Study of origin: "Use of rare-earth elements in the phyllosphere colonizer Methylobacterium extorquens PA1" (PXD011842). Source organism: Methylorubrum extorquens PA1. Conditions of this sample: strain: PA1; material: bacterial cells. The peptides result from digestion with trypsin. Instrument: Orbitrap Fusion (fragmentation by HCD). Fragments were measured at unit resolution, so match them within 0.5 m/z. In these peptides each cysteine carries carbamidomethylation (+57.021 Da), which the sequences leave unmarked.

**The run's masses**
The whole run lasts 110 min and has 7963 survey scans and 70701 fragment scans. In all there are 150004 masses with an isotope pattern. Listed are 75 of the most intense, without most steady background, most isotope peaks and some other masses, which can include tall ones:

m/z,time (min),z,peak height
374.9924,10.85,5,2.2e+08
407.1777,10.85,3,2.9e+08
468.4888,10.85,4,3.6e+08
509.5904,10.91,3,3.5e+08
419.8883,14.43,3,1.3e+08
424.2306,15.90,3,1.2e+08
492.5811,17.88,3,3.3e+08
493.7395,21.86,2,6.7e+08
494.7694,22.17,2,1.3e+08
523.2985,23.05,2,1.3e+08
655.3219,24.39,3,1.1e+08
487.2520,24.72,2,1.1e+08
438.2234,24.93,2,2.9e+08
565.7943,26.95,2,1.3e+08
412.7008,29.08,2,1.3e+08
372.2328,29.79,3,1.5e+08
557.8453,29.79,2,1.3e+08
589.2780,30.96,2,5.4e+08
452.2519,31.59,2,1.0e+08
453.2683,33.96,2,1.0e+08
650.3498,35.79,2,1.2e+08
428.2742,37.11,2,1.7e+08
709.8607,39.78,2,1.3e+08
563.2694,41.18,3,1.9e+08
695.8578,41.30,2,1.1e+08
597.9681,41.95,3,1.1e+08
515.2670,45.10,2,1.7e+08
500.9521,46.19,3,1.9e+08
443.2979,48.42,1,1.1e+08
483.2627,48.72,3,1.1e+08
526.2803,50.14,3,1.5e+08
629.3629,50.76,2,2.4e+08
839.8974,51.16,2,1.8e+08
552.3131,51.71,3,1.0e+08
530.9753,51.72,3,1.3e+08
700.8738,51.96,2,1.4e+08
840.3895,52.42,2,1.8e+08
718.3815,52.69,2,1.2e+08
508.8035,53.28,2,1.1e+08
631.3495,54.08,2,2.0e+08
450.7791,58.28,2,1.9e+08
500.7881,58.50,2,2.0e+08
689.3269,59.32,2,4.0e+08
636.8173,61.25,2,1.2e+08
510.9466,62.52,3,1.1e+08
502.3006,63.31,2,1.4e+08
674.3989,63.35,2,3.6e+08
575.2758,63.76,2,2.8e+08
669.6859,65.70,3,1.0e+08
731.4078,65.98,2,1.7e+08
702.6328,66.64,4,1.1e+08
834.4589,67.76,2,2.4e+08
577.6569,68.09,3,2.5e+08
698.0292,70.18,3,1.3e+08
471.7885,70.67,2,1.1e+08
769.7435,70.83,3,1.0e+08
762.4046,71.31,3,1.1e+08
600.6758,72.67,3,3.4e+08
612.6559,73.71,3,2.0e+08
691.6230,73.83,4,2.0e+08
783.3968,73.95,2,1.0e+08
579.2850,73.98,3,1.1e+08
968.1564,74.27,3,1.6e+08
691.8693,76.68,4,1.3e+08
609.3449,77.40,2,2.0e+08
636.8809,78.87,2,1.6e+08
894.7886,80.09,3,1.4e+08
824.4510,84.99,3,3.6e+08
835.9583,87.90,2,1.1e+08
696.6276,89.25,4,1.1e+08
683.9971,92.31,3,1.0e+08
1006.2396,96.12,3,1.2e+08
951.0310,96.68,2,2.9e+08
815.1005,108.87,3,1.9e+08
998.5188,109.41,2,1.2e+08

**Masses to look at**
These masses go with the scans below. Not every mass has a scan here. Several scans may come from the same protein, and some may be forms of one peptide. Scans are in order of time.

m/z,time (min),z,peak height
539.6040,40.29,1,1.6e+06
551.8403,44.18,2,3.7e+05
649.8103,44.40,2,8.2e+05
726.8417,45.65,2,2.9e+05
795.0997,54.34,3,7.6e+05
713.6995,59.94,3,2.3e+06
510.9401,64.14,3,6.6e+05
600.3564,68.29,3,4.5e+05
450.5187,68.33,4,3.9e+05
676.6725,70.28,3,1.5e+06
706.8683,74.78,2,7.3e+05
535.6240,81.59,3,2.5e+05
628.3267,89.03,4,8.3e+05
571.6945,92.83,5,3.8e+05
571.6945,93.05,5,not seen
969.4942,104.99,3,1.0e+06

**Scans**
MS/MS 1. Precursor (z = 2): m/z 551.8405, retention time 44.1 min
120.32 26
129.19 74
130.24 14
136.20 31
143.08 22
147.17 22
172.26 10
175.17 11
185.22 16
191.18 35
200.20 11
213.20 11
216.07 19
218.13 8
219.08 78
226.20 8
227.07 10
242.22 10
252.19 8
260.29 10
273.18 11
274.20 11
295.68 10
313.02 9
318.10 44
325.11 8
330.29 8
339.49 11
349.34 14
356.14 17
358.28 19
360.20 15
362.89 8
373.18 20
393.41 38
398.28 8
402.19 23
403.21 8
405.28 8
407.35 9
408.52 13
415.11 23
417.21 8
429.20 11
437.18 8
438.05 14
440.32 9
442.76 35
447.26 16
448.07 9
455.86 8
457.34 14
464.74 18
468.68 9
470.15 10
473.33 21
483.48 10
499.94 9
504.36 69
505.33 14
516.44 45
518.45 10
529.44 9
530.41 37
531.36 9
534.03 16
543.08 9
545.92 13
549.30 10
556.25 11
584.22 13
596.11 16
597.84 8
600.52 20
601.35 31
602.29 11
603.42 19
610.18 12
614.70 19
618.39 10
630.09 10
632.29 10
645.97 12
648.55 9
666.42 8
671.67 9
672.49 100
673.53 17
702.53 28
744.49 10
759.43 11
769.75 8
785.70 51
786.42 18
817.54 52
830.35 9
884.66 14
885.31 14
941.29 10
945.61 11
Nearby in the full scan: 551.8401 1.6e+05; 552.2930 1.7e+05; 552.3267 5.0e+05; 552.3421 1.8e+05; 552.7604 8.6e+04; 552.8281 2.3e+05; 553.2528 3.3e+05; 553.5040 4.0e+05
What each peak is:
  175.17 y1
  360.20 y3
  473.33 y4
  530.41 y5
  601.35 y6
  672.49 y7
  785.70 y8
  393.41 y8 2+
  884.66 y9
  442.76 y9 2+
  516.44 y10 2+
  219.08 b2
  318.10 b3
  191.18 a2
  543.08 precursor-H2O 2+
  531.36 y5 iso1
  602.29 y6 iso1
  673.53 y7 iso1
Candidate: AFVLAAGLGKR
Estimated confidence: 0.99

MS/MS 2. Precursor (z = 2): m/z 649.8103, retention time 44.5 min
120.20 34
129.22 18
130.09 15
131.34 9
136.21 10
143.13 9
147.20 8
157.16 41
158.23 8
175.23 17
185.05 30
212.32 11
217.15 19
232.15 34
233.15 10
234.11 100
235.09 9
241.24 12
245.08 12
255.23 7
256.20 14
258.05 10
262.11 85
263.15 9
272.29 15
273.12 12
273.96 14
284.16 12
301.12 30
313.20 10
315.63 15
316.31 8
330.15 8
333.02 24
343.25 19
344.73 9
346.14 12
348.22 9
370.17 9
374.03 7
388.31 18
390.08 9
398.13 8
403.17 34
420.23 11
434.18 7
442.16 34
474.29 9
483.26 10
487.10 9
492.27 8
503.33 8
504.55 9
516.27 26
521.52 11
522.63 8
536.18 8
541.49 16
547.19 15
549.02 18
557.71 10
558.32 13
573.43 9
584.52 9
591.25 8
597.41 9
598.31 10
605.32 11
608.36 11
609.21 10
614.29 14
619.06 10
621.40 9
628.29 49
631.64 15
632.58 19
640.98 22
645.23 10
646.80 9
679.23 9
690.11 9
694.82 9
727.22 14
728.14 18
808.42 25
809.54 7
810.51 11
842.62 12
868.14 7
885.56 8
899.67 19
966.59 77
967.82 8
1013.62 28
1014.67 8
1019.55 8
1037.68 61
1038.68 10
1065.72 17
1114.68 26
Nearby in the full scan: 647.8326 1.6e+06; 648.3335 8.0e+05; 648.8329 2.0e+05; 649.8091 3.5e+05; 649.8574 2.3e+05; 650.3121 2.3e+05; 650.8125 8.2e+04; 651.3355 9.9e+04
What each peak is:
  175.23 y1
  346.14 y3
  403.17 y4
  516.27 y5
  645.23 y6
  808.42 y7
  966.59 y9
  1037.68 y10
  262.11 b2
  333.02 b3
  390.08 b4
  157.16 y1-H2O
  628.29 y6-NH3
  1019.55 y10-H2O
  245.08 b2-NH3
  316.31 b3-NH3
  474.29 b5-NH3
  234.11 a2
  640.98 precursor-H2O 2+
  120.20 immonium F
  809.54 y7 iso1
  1038.68 y10 iso1
Candidate: NFAGTYELGGNR
Estimated confidence: 0.99

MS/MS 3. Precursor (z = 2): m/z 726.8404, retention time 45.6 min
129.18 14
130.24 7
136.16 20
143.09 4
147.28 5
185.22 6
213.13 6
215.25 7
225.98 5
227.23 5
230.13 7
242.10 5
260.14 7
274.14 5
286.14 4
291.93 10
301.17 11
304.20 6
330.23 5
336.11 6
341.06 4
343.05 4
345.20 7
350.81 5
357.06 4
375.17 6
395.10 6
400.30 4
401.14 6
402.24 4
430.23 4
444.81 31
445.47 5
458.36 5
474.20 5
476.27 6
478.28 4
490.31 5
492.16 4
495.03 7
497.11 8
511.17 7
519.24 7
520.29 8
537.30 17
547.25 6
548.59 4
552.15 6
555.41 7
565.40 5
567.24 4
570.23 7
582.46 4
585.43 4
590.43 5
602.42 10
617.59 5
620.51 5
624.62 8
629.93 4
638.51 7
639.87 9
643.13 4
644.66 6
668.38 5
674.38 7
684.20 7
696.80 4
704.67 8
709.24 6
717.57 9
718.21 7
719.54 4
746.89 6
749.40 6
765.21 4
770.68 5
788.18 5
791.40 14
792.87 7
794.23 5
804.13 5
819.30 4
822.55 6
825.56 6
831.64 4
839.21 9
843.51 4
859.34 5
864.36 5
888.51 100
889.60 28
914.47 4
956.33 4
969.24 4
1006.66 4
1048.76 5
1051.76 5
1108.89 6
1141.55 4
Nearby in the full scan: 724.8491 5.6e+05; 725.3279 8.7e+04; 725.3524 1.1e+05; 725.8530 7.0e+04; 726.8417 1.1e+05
What each peak is:
  304.20 y2
  791.40 y6
  888.51 y7
  444.81 y7 2+
  143.09 b2
  230.13 b3
  345.20 b4
  286.14 y2-H2O
  547.25 b6-H2O
  537.30 a6
  717.57 precursor-H2O 2+
  136.16 immonium Y
  889.60 y7 iso1
Candidate: AASDGYPPYNIER
Estimated confidence: 0.99

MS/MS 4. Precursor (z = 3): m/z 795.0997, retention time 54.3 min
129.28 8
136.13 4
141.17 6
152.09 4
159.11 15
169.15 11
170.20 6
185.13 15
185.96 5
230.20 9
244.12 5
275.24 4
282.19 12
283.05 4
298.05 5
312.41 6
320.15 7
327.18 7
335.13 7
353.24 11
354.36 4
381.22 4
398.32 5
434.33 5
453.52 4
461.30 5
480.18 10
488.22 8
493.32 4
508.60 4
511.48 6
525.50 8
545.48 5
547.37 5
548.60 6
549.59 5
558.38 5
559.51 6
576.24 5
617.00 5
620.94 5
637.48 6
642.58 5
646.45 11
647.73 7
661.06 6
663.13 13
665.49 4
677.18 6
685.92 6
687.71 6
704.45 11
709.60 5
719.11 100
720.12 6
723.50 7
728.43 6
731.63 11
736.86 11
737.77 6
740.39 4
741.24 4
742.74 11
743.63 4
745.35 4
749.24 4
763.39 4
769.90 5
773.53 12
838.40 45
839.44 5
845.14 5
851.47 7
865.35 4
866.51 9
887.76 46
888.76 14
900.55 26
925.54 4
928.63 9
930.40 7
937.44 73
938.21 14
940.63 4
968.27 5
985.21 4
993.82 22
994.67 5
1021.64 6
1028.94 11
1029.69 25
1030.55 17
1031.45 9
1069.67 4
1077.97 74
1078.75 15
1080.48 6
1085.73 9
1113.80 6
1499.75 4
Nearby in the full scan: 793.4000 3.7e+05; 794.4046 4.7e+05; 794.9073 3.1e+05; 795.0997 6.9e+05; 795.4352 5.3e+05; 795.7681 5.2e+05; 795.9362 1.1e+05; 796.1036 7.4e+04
What each peak is:
  275.24 y2
  488.22 y5
  545.48 y6
  646.45 y7
  736.86 y14 2+
  838.40 y16 2+
  887.76 y17 2+
  937.44 y18 2+
  993.82 y19 2+
  663.13 y19 3+
  1028.94 y20 2+
  1077.97 y21 2+
  719.11 y21 3+
  742.74 y22 3+
  159.11 b2
  230.20 b3
  327.18 b4
  398.32 b5
  511.48 b6
  709.60 b8
  141.17 b2-H2O
  493.32 b6-H2O
  129.28 y1-H2O or y2-H2O 2+
Candidate: TGAPAIVVSDERDALLETGGGVKK
Estimated confidence: 0.99

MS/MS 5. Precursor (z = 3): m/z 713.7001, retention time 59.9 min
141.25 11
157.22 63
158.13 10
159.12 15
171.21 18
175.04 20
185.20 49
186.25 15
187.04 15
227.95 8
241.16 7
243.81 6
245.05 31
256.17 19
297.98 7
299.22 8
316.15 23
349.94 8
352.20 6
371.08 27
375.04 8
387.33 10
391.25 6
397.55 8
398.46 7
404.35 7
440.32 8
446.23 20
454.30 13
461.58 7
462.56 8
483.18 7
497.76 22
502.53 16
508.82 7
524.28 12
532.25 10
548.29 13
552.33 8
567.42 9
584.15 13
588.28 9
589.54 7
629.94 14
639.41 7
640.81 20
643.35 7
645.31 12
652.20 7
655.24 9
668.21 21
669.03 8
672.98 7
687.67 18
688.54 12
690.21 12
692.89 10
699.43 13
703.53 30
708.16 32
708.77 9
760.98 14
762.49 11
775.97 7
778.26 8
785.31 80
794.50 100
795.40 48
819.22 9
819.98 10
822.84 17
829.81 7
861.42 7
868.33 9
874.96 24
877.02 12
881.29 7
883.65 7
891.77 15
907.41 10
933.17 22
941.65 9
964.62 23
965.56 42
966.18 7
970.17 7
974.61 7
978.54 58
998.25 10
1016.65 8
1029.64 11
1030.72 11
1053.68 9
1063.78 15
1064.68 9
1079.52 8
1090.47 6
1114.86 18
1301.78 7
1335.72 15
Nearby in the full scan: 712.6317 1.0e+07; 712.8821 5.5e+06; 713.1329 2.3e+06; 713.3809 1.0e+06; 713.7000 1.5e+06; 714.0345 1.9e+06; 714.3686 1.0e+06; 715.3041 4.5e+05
What each peak is:
  175.04 y1
  446.23 y4
  794.50 y7
  907.41 y8
  454.30 y8 2+
  964.62 y9
  1063.78 y10
  532.25 y10 2+
  639.41 y12 2+
  668.21 y13 2+
  703.53 y14 2+
  785.31 y15 2+
  690.21 y20 3+
  185.20 b2
  256.17 b3
  371.08 b4
  588.28 b12 2+
  775.97 y15-H2O 2+
  157.22 a2
  795.40 y7 iso1
  1064.68 y10 iso1
Candidate: AIADEAYAGDVVGIPNHGTLR
Estimated confidence: 0.99

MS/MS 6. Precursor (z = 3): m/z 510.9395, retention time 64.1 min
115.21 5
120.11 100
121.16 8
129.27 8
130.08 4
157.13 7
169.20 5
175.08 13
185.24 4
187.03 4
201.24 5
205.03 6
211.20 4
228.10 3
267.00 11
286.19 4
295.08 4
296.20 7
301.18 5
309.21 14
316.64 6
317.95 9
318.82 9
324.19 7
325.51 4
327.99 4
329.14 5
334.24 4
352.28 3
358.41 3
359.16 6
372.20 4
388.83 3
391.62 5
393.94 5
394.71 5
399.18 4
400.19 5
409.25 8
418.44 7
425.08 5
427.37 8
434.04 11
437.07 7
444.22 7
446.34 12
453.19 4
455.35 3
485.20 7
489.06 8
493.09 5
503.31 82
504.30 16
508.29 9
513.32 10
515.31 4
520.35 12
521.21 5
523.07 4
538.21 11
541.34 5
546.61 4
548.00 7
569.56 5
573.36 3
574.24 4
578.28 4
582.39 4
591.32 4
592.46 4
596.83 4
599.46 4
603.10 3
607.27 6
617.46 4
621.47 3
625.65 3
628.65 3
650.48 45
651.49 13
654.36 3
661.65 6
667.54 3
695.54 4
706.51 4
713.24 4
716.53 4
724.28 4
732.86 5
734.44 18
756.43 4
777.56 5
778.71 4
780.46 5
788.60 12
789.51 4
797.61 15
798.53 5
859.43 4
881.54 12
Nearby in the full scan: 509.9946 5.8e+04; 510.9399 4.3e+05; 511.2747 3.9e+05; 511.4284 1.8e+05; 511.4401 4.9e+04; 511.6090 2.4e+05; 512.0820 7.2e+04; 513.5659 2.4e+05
What each peak is:
  175.08 y1
  446.34 y4
  503.31 y5
  650.48 y6
  797.61 y7
  187.03 b2
  324.19 b3
  538.21 b5
  734.44 b7
  881.54 b8
  520.35 b5-H2O
  296.20 a3
  409.25 a4
  120.11 immonium F
  504.30 y5 iso1
  521.21 b5-H2O iso1
  651.49 y6 iso1
  798.53 y7 iso1
Candidate: EGHLTPVFFGSALR
Estimated confidence: 0.99

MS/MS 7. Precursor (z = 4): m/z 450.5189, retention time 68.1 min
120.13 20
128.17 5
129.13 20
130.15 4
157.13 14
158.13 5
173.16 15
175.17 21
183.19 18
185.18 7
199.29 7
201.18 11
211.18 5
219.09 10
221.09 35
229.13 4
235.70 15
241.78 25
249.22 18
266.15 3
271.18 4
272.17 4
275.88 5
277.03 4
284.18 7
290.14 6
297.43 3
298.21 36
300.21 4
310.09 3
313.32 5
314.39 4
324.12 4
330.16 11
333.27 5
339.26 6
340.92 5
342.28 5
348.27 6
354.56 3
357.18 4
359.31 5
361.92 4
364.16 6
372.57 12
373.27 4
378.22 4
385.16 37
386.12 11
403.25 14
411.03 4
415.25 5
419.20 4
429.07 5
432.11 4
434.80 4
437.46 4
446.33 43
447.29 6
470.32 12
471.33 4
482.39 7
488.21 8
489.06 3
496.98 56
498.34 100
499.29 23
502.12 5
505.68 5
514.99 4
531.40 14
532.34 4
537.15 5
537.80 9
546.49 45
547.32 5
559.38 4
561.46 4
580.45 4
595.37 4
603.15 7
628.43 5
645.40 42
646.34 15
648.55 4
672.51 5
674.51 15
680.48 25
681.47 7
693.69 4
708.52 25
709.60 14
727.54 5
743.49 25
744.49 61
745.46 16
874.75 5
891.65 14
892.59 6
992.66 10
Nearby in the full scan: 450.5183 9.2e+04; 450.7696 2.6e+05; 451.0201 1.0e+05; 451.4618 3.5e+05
What each peak is:
  175.17 y1
  290.14 y2
  403.25 y3
  531.40 y4
  645.40 y5
  744.49 y6
  992.66 y8
  496.98 y8 2+
  546.49 y9 2+
  385.16 b3
  498.34 b4
  595.37 b5
  708.52 b6
  157.13 y1-H2O
  272.17 y2-H2O
  470.32 a4
  680.48 a6
  298.21 b5 2+ or y7 3+
  537.80 y9-NH3 2+ or y9-H2O 2+
  120.13 immonium F
  386.12 b3 iso1
  499.29 b4 iso1
  532.34 y4 iso1
  646.34 y5 iso1
  709.60 b6 iso1
  745.46 y6 iso1
Candidate: LRDIPIVTFVNKLDR
Estimated confidence: 0.99

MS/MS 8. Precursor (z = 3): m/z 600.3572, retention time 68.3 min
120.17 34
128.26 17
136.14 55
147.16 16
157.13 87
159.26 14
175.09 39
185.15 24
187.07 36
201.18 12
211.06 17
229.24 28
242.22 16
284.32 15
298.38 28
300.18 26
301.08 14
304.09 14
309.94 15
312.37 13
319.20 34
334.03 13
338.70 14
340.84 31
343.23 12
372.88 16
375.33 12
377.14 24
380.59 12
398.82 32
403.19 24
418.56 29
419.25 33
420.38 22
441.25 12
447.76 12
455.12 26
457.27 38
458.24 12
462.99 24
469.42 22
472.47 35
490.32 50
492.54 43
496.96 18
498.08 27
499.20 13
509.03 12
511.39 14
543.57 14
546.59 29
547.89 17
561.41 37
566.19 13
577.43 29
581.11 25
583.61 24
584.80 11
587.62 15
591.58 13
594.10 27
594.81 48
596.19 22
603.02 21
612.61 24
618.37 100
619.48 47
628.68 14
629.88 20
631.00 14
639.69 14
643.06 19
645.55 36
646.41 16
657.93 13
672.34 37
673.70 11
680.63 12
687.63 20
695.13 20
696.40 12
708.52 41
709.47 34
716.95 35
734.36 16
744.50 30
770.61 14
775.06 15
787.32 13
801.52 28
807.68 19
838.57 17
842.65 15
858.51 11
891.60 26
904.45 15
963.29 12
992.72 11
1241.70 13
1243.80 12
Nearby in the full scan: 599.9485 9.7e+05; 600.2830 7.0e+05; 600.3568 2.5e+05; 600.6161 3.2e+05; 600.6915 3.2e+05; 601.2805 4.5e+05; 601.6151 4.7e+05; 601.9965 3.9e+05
The same neutral mass as scan 7, at another charge and at about the same time. The peaks in common include scan 7's b6, y1, y3, y5, y6, y8, y8 2+ and y9 2+.
What each peak is:
  175.09 y1
  403.19 y3
  645.55 y5
  744.50 y6
  372.88 y6 2+
  891.60 y7
  992.72 y8
  496.96 y8 2+
  546.59 y9 2+
  603.02 y10 2+
  472.47 y12 3+
  708.52 b6
  807.68 b7
  455.12 b8 2+
  157.13 y1-H2O
  577.43 b5-H2O
  242.22 a2
  594.81 precursor-H2O 3+
  120.17 immonium F
  646.41 y5 iso1
Candidate: LRDIPIVTFVNKLDR
Estimated confidence: 0.99

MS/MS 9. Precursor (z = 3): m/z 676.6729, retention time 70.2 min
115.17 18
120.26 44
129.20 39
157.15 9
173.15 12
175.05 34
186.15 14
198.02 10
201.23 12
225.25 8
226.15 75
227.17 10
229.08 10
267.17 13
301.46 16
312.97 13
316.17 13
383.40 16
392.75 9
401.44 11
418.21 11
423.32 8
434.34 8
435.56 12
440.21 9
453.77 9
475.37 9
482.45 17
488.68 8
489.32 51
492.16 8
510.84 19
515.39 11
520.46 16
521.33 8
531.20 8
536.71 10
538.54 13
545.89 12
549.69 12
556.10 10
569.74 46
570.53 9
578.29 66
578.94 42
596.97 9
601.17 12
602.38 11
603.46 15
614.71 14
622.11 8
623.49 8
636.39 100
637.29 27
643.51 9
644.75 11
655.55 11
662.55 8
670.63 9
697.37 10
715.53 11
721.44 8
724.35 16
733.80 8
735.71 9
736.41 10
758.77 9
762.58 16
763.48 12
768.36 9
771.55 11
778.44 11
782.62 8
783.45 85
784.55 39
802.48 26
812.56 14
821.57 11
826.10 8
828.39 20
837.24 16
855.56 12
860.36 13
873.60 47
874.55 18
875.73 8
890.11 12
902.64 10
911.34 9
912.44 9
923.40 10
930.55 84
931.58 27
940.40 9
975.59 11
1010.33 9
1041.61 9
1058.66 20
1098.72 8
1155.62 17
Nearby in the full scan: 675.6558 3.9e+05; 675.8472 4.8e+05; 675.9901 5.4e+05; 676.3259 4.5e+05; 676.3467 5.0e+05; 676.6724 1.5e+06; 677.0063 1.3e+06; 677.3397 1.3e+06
What each peak is:
  175.05 y1
  418.21 y3
  489.32 y4
  636.39 y5
  783.45 y6
  930.55 y7
  1058.66 y8
  1155.62 y9
  578.29 y9 2+
  515.39 b5
  715.53 b7
  802.48 b8
  873.60 b9
  1098.72 b11
  623.49 b12 2+
  157.15 y1-H2O
  120.26 immonium F
  637.29 y5 iso1
  784.55 y6 iso1
  874.55 b9 iso1
  931.58 y7 iso1
Candidate: TGKPMSLSAPQFFFAQDR
Estimated confidence: 0.99

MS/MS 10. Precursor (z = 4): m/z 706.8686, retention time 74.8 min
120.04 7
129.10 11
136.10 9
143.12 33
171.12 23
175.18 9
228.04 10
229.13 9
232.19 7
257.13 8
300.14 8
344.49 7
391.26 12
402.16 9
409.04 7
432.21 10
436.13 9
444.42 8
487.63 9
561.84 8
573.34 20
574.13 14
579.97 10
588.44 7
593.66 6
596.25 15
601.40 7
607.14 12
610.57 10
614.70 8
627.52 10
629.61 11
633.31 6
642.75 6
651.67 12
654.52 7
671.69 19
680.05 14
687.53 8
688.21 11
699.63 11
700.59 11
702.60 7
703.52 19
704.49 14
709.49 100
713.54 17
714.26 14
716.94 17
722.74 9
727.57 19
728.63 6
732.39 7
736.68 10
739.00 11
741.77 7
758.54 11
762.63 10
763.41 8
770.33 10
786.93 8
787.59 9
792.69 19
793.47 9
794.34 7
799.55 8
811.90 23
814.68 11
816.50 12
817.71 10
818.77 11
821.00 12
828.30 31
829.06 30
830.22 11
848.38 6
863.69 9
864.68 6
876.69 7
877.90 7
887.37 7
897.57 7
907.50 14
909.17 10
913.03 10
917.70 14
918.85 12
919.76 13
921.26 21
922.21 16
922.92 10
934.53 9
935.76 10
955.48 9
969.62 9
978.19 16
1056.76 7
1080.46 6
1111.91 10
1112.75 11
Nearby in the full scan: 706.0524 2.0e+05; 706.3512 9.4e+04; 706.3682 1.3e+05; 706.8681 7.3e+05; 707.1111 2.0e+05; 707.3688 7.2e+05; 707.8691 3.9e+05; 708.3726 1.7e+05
What each peak is: no ion series assigned
Candidate: unidentified

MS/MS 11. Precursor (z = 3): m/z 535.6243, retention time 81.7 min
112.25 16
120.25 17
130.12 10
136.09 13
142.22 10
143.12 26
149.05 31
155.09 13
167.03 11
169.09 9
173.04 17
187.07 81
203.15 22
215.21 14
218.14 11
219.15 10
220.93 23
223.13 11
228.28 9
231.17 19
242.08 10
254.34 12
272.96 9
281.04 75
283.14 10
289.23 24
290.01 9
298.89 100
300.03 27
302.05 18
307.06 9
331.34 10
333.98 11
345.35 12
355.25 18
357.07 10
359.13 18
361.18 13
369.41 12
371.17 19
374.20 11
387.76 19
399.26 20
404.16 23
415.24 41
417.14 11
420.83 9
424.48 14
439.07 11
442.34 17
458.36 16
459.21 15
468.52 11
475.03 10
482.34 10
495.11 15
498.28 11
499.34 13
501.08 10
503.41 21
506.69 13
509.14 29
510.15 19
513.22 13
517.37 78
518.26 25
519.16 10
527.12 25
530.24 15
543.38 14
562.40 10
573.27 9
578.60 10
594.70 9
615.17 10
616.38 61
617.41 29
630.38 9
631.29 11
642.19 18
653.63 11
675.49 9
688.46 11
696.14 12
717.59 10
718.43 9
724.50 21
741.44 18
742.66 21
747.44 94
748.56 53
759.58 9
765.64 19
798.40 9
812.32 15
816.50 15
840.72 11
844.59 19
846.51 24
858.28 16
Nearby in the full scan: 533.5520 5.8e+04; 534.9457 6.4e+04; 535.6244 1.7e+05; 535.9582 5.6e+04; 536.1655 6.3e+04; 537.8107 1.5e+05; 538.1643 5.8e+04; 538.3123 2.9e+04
What each peak is:
  218.14 y2
  289.23 y3
  404.16 y4
  517.37 y5
  616.38 y6
  747.44 y7
  846.51 y8
  696.14 y14 2+
  215.21 b2
  688.46 b7
  499.34 y5-H2O
  187.07 a2
  518.26 y5 iso1
  617.41 y6 iso1
  748.56 y7 iso1
Candidate: TLTAVDSAVMVIDAAK
Estimated confidence: 0.99

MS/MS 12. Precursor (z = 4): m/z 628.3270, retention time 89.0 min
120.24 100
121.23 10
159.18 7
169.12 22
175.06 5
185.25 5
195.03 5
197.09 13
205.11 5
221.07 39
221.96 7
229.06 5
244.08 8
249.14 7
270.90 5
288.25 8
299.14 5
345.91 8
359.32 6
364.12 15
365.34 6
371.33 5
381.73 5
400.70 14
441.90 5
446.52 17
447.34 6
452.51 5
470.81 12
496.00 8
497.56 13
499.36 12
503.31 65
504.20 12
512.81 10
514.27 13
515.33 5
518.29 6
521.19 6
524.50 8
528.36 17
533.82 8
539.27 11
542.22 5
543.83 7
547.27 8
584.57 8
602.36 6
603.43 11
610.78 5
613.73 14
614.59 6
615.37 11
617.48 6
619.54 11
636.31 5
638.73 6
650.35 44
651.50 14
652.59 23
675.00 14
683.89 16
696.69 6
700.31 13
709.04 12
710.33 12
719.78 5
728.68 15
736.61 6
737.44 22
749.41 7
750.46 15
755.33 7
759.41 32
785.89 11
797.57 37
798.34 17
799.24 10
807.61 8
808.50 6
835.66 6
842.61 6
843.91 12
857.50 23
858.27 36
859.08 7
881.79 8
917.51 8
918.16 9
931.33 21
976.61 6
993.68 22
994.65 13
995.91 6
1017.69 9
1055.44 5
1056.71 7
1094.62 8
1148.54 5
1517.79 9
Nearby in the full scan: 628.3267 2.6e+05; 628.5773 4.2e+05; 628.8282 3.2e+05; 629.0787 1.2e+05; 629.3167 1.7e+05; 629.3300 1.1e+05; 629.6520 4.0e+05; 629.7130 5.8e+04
Compared with scan 6, this peptide measures about 979.48 Da heavier. Recurring here: that scan's y1, y4, y5, y6 and y7. Moved by the same mass: that scan's b5 to 1517.79 (b13 here).
What each peak is:
  175.06 y1
  288.25 y2
  359.32 y3
  446.52 y4
  503.31 y5
  650.35 y6
  797.57 y7
  993.68 y9
  497.56 y9 2+
  1094.62 y10
  843.91 y15 2+
  917.51 y16 2+
  1017.69 y18 2+
  249.14 b2
  364.12 b3
  652.59 b11 2+
  709.04 b12 2+
  1517.79 b13
  759.41 b13 2+
  539.27 b14 3+
  857.50 b15 2+
  931.33 b16 2+
  976.61 y9-NH3
  1148.54 b10-H2O
  750.46 b13-H2O 2+
  221.07 a2
  120.24 immonium F
  447.34 y4 iso1
  504.20 y5 iso1
  651.50 y6 iso1
  994.65 y9 iso1
Candidate: TFDLEAFREGHLTPVFFGSALR
Estimated confidence: 0.99

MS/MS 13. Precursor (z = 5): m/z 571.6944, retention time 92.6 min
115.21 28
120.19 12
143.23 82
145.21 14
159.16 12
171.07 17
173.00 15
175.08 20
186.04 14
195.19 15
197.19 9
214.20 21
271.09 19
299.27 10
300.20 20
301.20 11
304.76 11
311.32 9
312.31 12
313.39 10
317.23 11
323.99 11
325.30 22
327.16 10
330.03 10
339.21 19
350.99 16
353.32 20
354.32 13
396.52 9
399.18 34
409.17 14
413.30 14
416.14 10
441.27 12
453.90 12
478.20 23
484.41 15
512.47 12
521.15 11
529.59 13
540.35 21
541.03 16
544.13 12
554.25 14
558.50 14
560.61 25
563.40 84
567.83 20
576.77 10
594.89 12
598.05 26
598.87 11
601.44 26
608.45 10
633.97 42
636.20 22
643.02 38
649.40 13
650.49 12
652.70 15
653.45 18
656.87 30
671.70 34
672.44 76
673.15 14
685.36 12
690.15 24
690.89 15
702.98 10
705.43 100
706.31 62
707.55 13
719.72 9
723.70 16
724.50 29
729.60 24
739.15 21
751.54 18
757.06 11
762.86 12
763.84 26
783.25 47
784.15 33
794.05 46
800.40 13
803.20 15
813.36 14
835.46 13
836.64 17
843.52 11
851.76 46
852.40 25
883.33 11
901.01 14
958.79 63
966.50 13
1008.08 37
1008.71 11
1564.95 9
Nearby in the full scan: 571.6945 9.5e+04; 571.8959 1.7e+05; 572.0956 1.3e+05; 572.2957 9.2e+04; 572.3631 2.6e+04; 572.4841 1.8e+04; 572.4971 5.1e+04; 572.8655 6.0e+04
What each peak is:
  175.08 y1
  312.31 y2
  399.18 y3
  512.47 y4
  649.40 y5
  325.30 y5 2+
  835.46 y7
  966.50 y8
  540.35 y9 2+
  598.05 y10 2+
  1564.95 y13
  783.25 y13 2+
  851.76 y14 2+
  901.01 y15 2+
  672.44 y17 3+
  705.43 y18 3+
  143.23 b2
  214.20 b3
  271.09 b4
  441.27 b6
  739.15 b15 2+
  653.45 b8-H2O
  724.50 b9-H2O
  115.21 a2
  159.16 immonium W
Candidate: AAAGGIETAVVNVHWLADLMEGHLSHR
Estimated confidence: 0.99

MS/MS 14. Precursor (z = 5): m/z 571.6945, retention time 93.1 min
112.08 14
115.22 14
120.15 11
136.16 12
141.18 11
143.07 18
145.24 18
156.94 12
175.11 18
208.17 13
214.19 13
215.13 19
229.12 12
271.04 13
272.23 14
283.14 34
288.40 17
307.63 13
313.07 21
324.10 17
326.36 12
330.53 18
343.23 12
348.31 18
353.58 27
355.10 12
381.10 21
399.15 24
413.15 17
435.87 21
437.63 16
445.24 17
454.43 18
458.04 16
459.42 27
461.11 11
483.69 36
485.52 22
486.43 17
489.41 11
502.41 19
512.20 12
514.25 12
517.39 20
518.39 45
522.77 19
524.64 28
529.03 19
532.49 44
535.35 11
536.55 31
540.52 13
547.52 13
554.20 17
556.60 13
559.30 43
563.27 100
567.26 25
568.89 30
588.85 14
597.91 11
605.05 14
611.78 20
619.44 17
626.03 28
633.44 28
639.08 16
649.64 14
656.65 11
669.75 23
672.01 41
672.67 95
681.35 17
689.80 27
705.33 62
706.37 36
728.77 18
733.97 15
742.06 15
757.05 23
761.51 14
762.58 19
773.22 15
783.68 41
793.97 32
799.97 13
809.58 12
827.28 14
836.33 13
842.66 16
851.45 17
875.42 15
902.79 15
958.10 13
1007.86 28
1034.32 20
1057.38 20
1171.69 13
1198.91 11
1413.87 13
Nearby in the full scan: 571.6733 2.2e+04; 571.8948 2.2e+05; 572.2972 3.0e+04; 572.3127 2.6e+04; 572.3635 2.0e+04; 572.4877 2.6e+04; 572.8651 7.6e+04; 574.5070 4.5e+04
Same precursor as scan 13 and at about the same time. Recurring here: that scan's y1, y3, y4, y9 2+, y10 2+, y14 2+, y17 3+ and y18 3+.
What each peak is:
  175.11 y1
  399.15 y3
  512.20 y4
  483.69 y8 2+
  540.52 y9 2+
  597.91 y10 2+
  851.45 y14 2+
  958.10 y16 2+
  1007.86 y17 2+
  672.01 y17 3+
  1057.38 y18 2+
  705.33 y18 3+
  143.07 b2
  214.19 b3
  271.04 b4
Candidate: AAAGGIETAVVNVHWLADLMEGHLSHR
Estimated confidence: 0.99

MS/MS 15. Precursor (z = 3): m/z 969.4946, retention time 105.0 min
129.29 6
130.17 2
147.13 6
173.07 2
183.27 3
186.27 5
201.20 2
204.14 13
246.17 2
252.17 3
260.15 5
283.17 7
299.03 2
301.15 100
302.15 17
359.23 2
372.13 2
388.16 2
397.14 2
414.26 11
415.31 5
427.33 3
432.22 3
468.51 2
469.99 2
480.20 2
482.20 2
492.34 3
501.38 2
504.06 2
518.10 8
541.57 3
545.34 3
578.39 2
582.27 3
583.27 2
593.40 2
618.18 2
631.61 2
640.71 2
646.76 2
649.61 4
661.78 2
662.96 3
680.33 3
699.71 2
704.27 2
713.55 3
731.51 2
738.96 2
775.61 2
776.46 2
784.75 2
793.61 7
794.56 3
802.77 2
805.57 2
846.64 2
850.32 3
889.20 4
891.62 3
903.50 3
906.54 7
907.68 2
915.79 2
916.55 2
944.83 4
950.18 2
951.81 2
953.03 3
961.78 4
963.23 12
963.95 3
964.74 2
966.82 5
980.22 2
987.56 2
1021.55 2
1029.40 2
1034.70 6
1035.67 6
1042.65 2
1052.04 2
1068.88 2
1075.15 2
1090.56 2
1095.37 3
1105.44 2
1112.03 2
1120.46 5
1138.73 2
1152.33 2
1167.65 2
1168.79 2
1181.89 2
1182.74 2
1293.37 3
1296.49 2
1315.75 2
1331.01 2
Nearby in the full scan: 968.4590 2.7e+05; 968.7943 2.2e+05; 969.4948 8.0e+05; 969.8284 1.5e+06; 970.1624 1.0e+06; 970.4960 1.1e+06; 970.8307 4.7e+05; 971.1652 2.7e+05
What each peak is:
  147.13 y1
  204.14 y2
  301.15 y3
  414.26 y4
  545.34 y5
  252.17 b3
  480.20 b5
  593.40 b6
  680.33 b7
  906.54 b9
  1034.70 b11
  283.17 y3-H2O
  907.68 b9 iso1
Candidate: GGHIDLSILGAMQVAQNGDLANWMIPGK
Estimated confidence: 0.99

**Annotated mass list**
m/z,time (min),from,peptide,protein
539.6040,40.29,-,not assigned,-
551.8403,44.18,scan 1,AFVLAAGLGKR,Putative Nucleotidyl transferase (A0A2N9AJU3)
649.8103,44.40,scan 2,NFAGTYELGGNR,prfC
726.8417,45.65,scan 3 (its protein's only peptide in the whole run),AASDGYPPYNIER,Heat-shock protein Hsp20 (A0A1S1P559) (rests on one peptide)
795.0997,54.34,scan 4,TGAPAIVVSDERDALLETGGGVKK,Putative Nucleotidyl transferase (A0A2N9AJU3)
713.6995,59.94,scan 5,AIADEAYAGDVVGIPNHGTLR,prfC
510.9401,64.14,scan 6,EGHLTPVFFGSALR,prfC
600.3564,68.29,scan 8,LRDIPIVTFVNKLDR,prfC
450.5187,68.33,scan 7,LRDIPIVTFVNKLDR,prfC
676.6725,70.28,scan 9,TGKPMSLSAPQFFFAQDR,prfC
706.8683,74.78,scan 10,not assigned,-
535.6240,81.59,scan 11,TLTAVDSAVMVIDAAK,prfC
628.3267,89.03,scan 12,TFDLEAFREGHLTPVFFGSALR,prfC
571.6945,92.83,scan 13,AAAGGIETAVVNVHWLADLMEGHLSHR,Putative Nucleotidyl transferase (A0A2N9AJU3)
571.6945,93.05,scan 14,AAAGGIETAVVNVHWLADLMEGHLSHR,Putative Nucleotidyl transferase (A0A2N9AJU3)
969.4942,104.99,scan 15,GGHIDLSILGAMQVAQNGDLANWMIPGK,CoA transferase subunit B (A0AAX3WD46)

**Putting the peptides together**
- Scans 1, 4, 13 and 14: 3 peptides of Putative Nucleotidyl transferase (TK0001_0900, A0A2N9AJU3, Methylorubrum extorquens). These scans cover residues 13-23 and 51-101 of its 248 residues.
- Scans 2, 5, 6, 7, 8, 9, 11 and 12: 7 peptides of Peptide chain release factor 3 (prfC, A0A1S1P0P6, Methylorubrum extorquens). These scans cover residues 109-124, 139-153, 185-196, 245-266 and 341-379 of its 539 residues.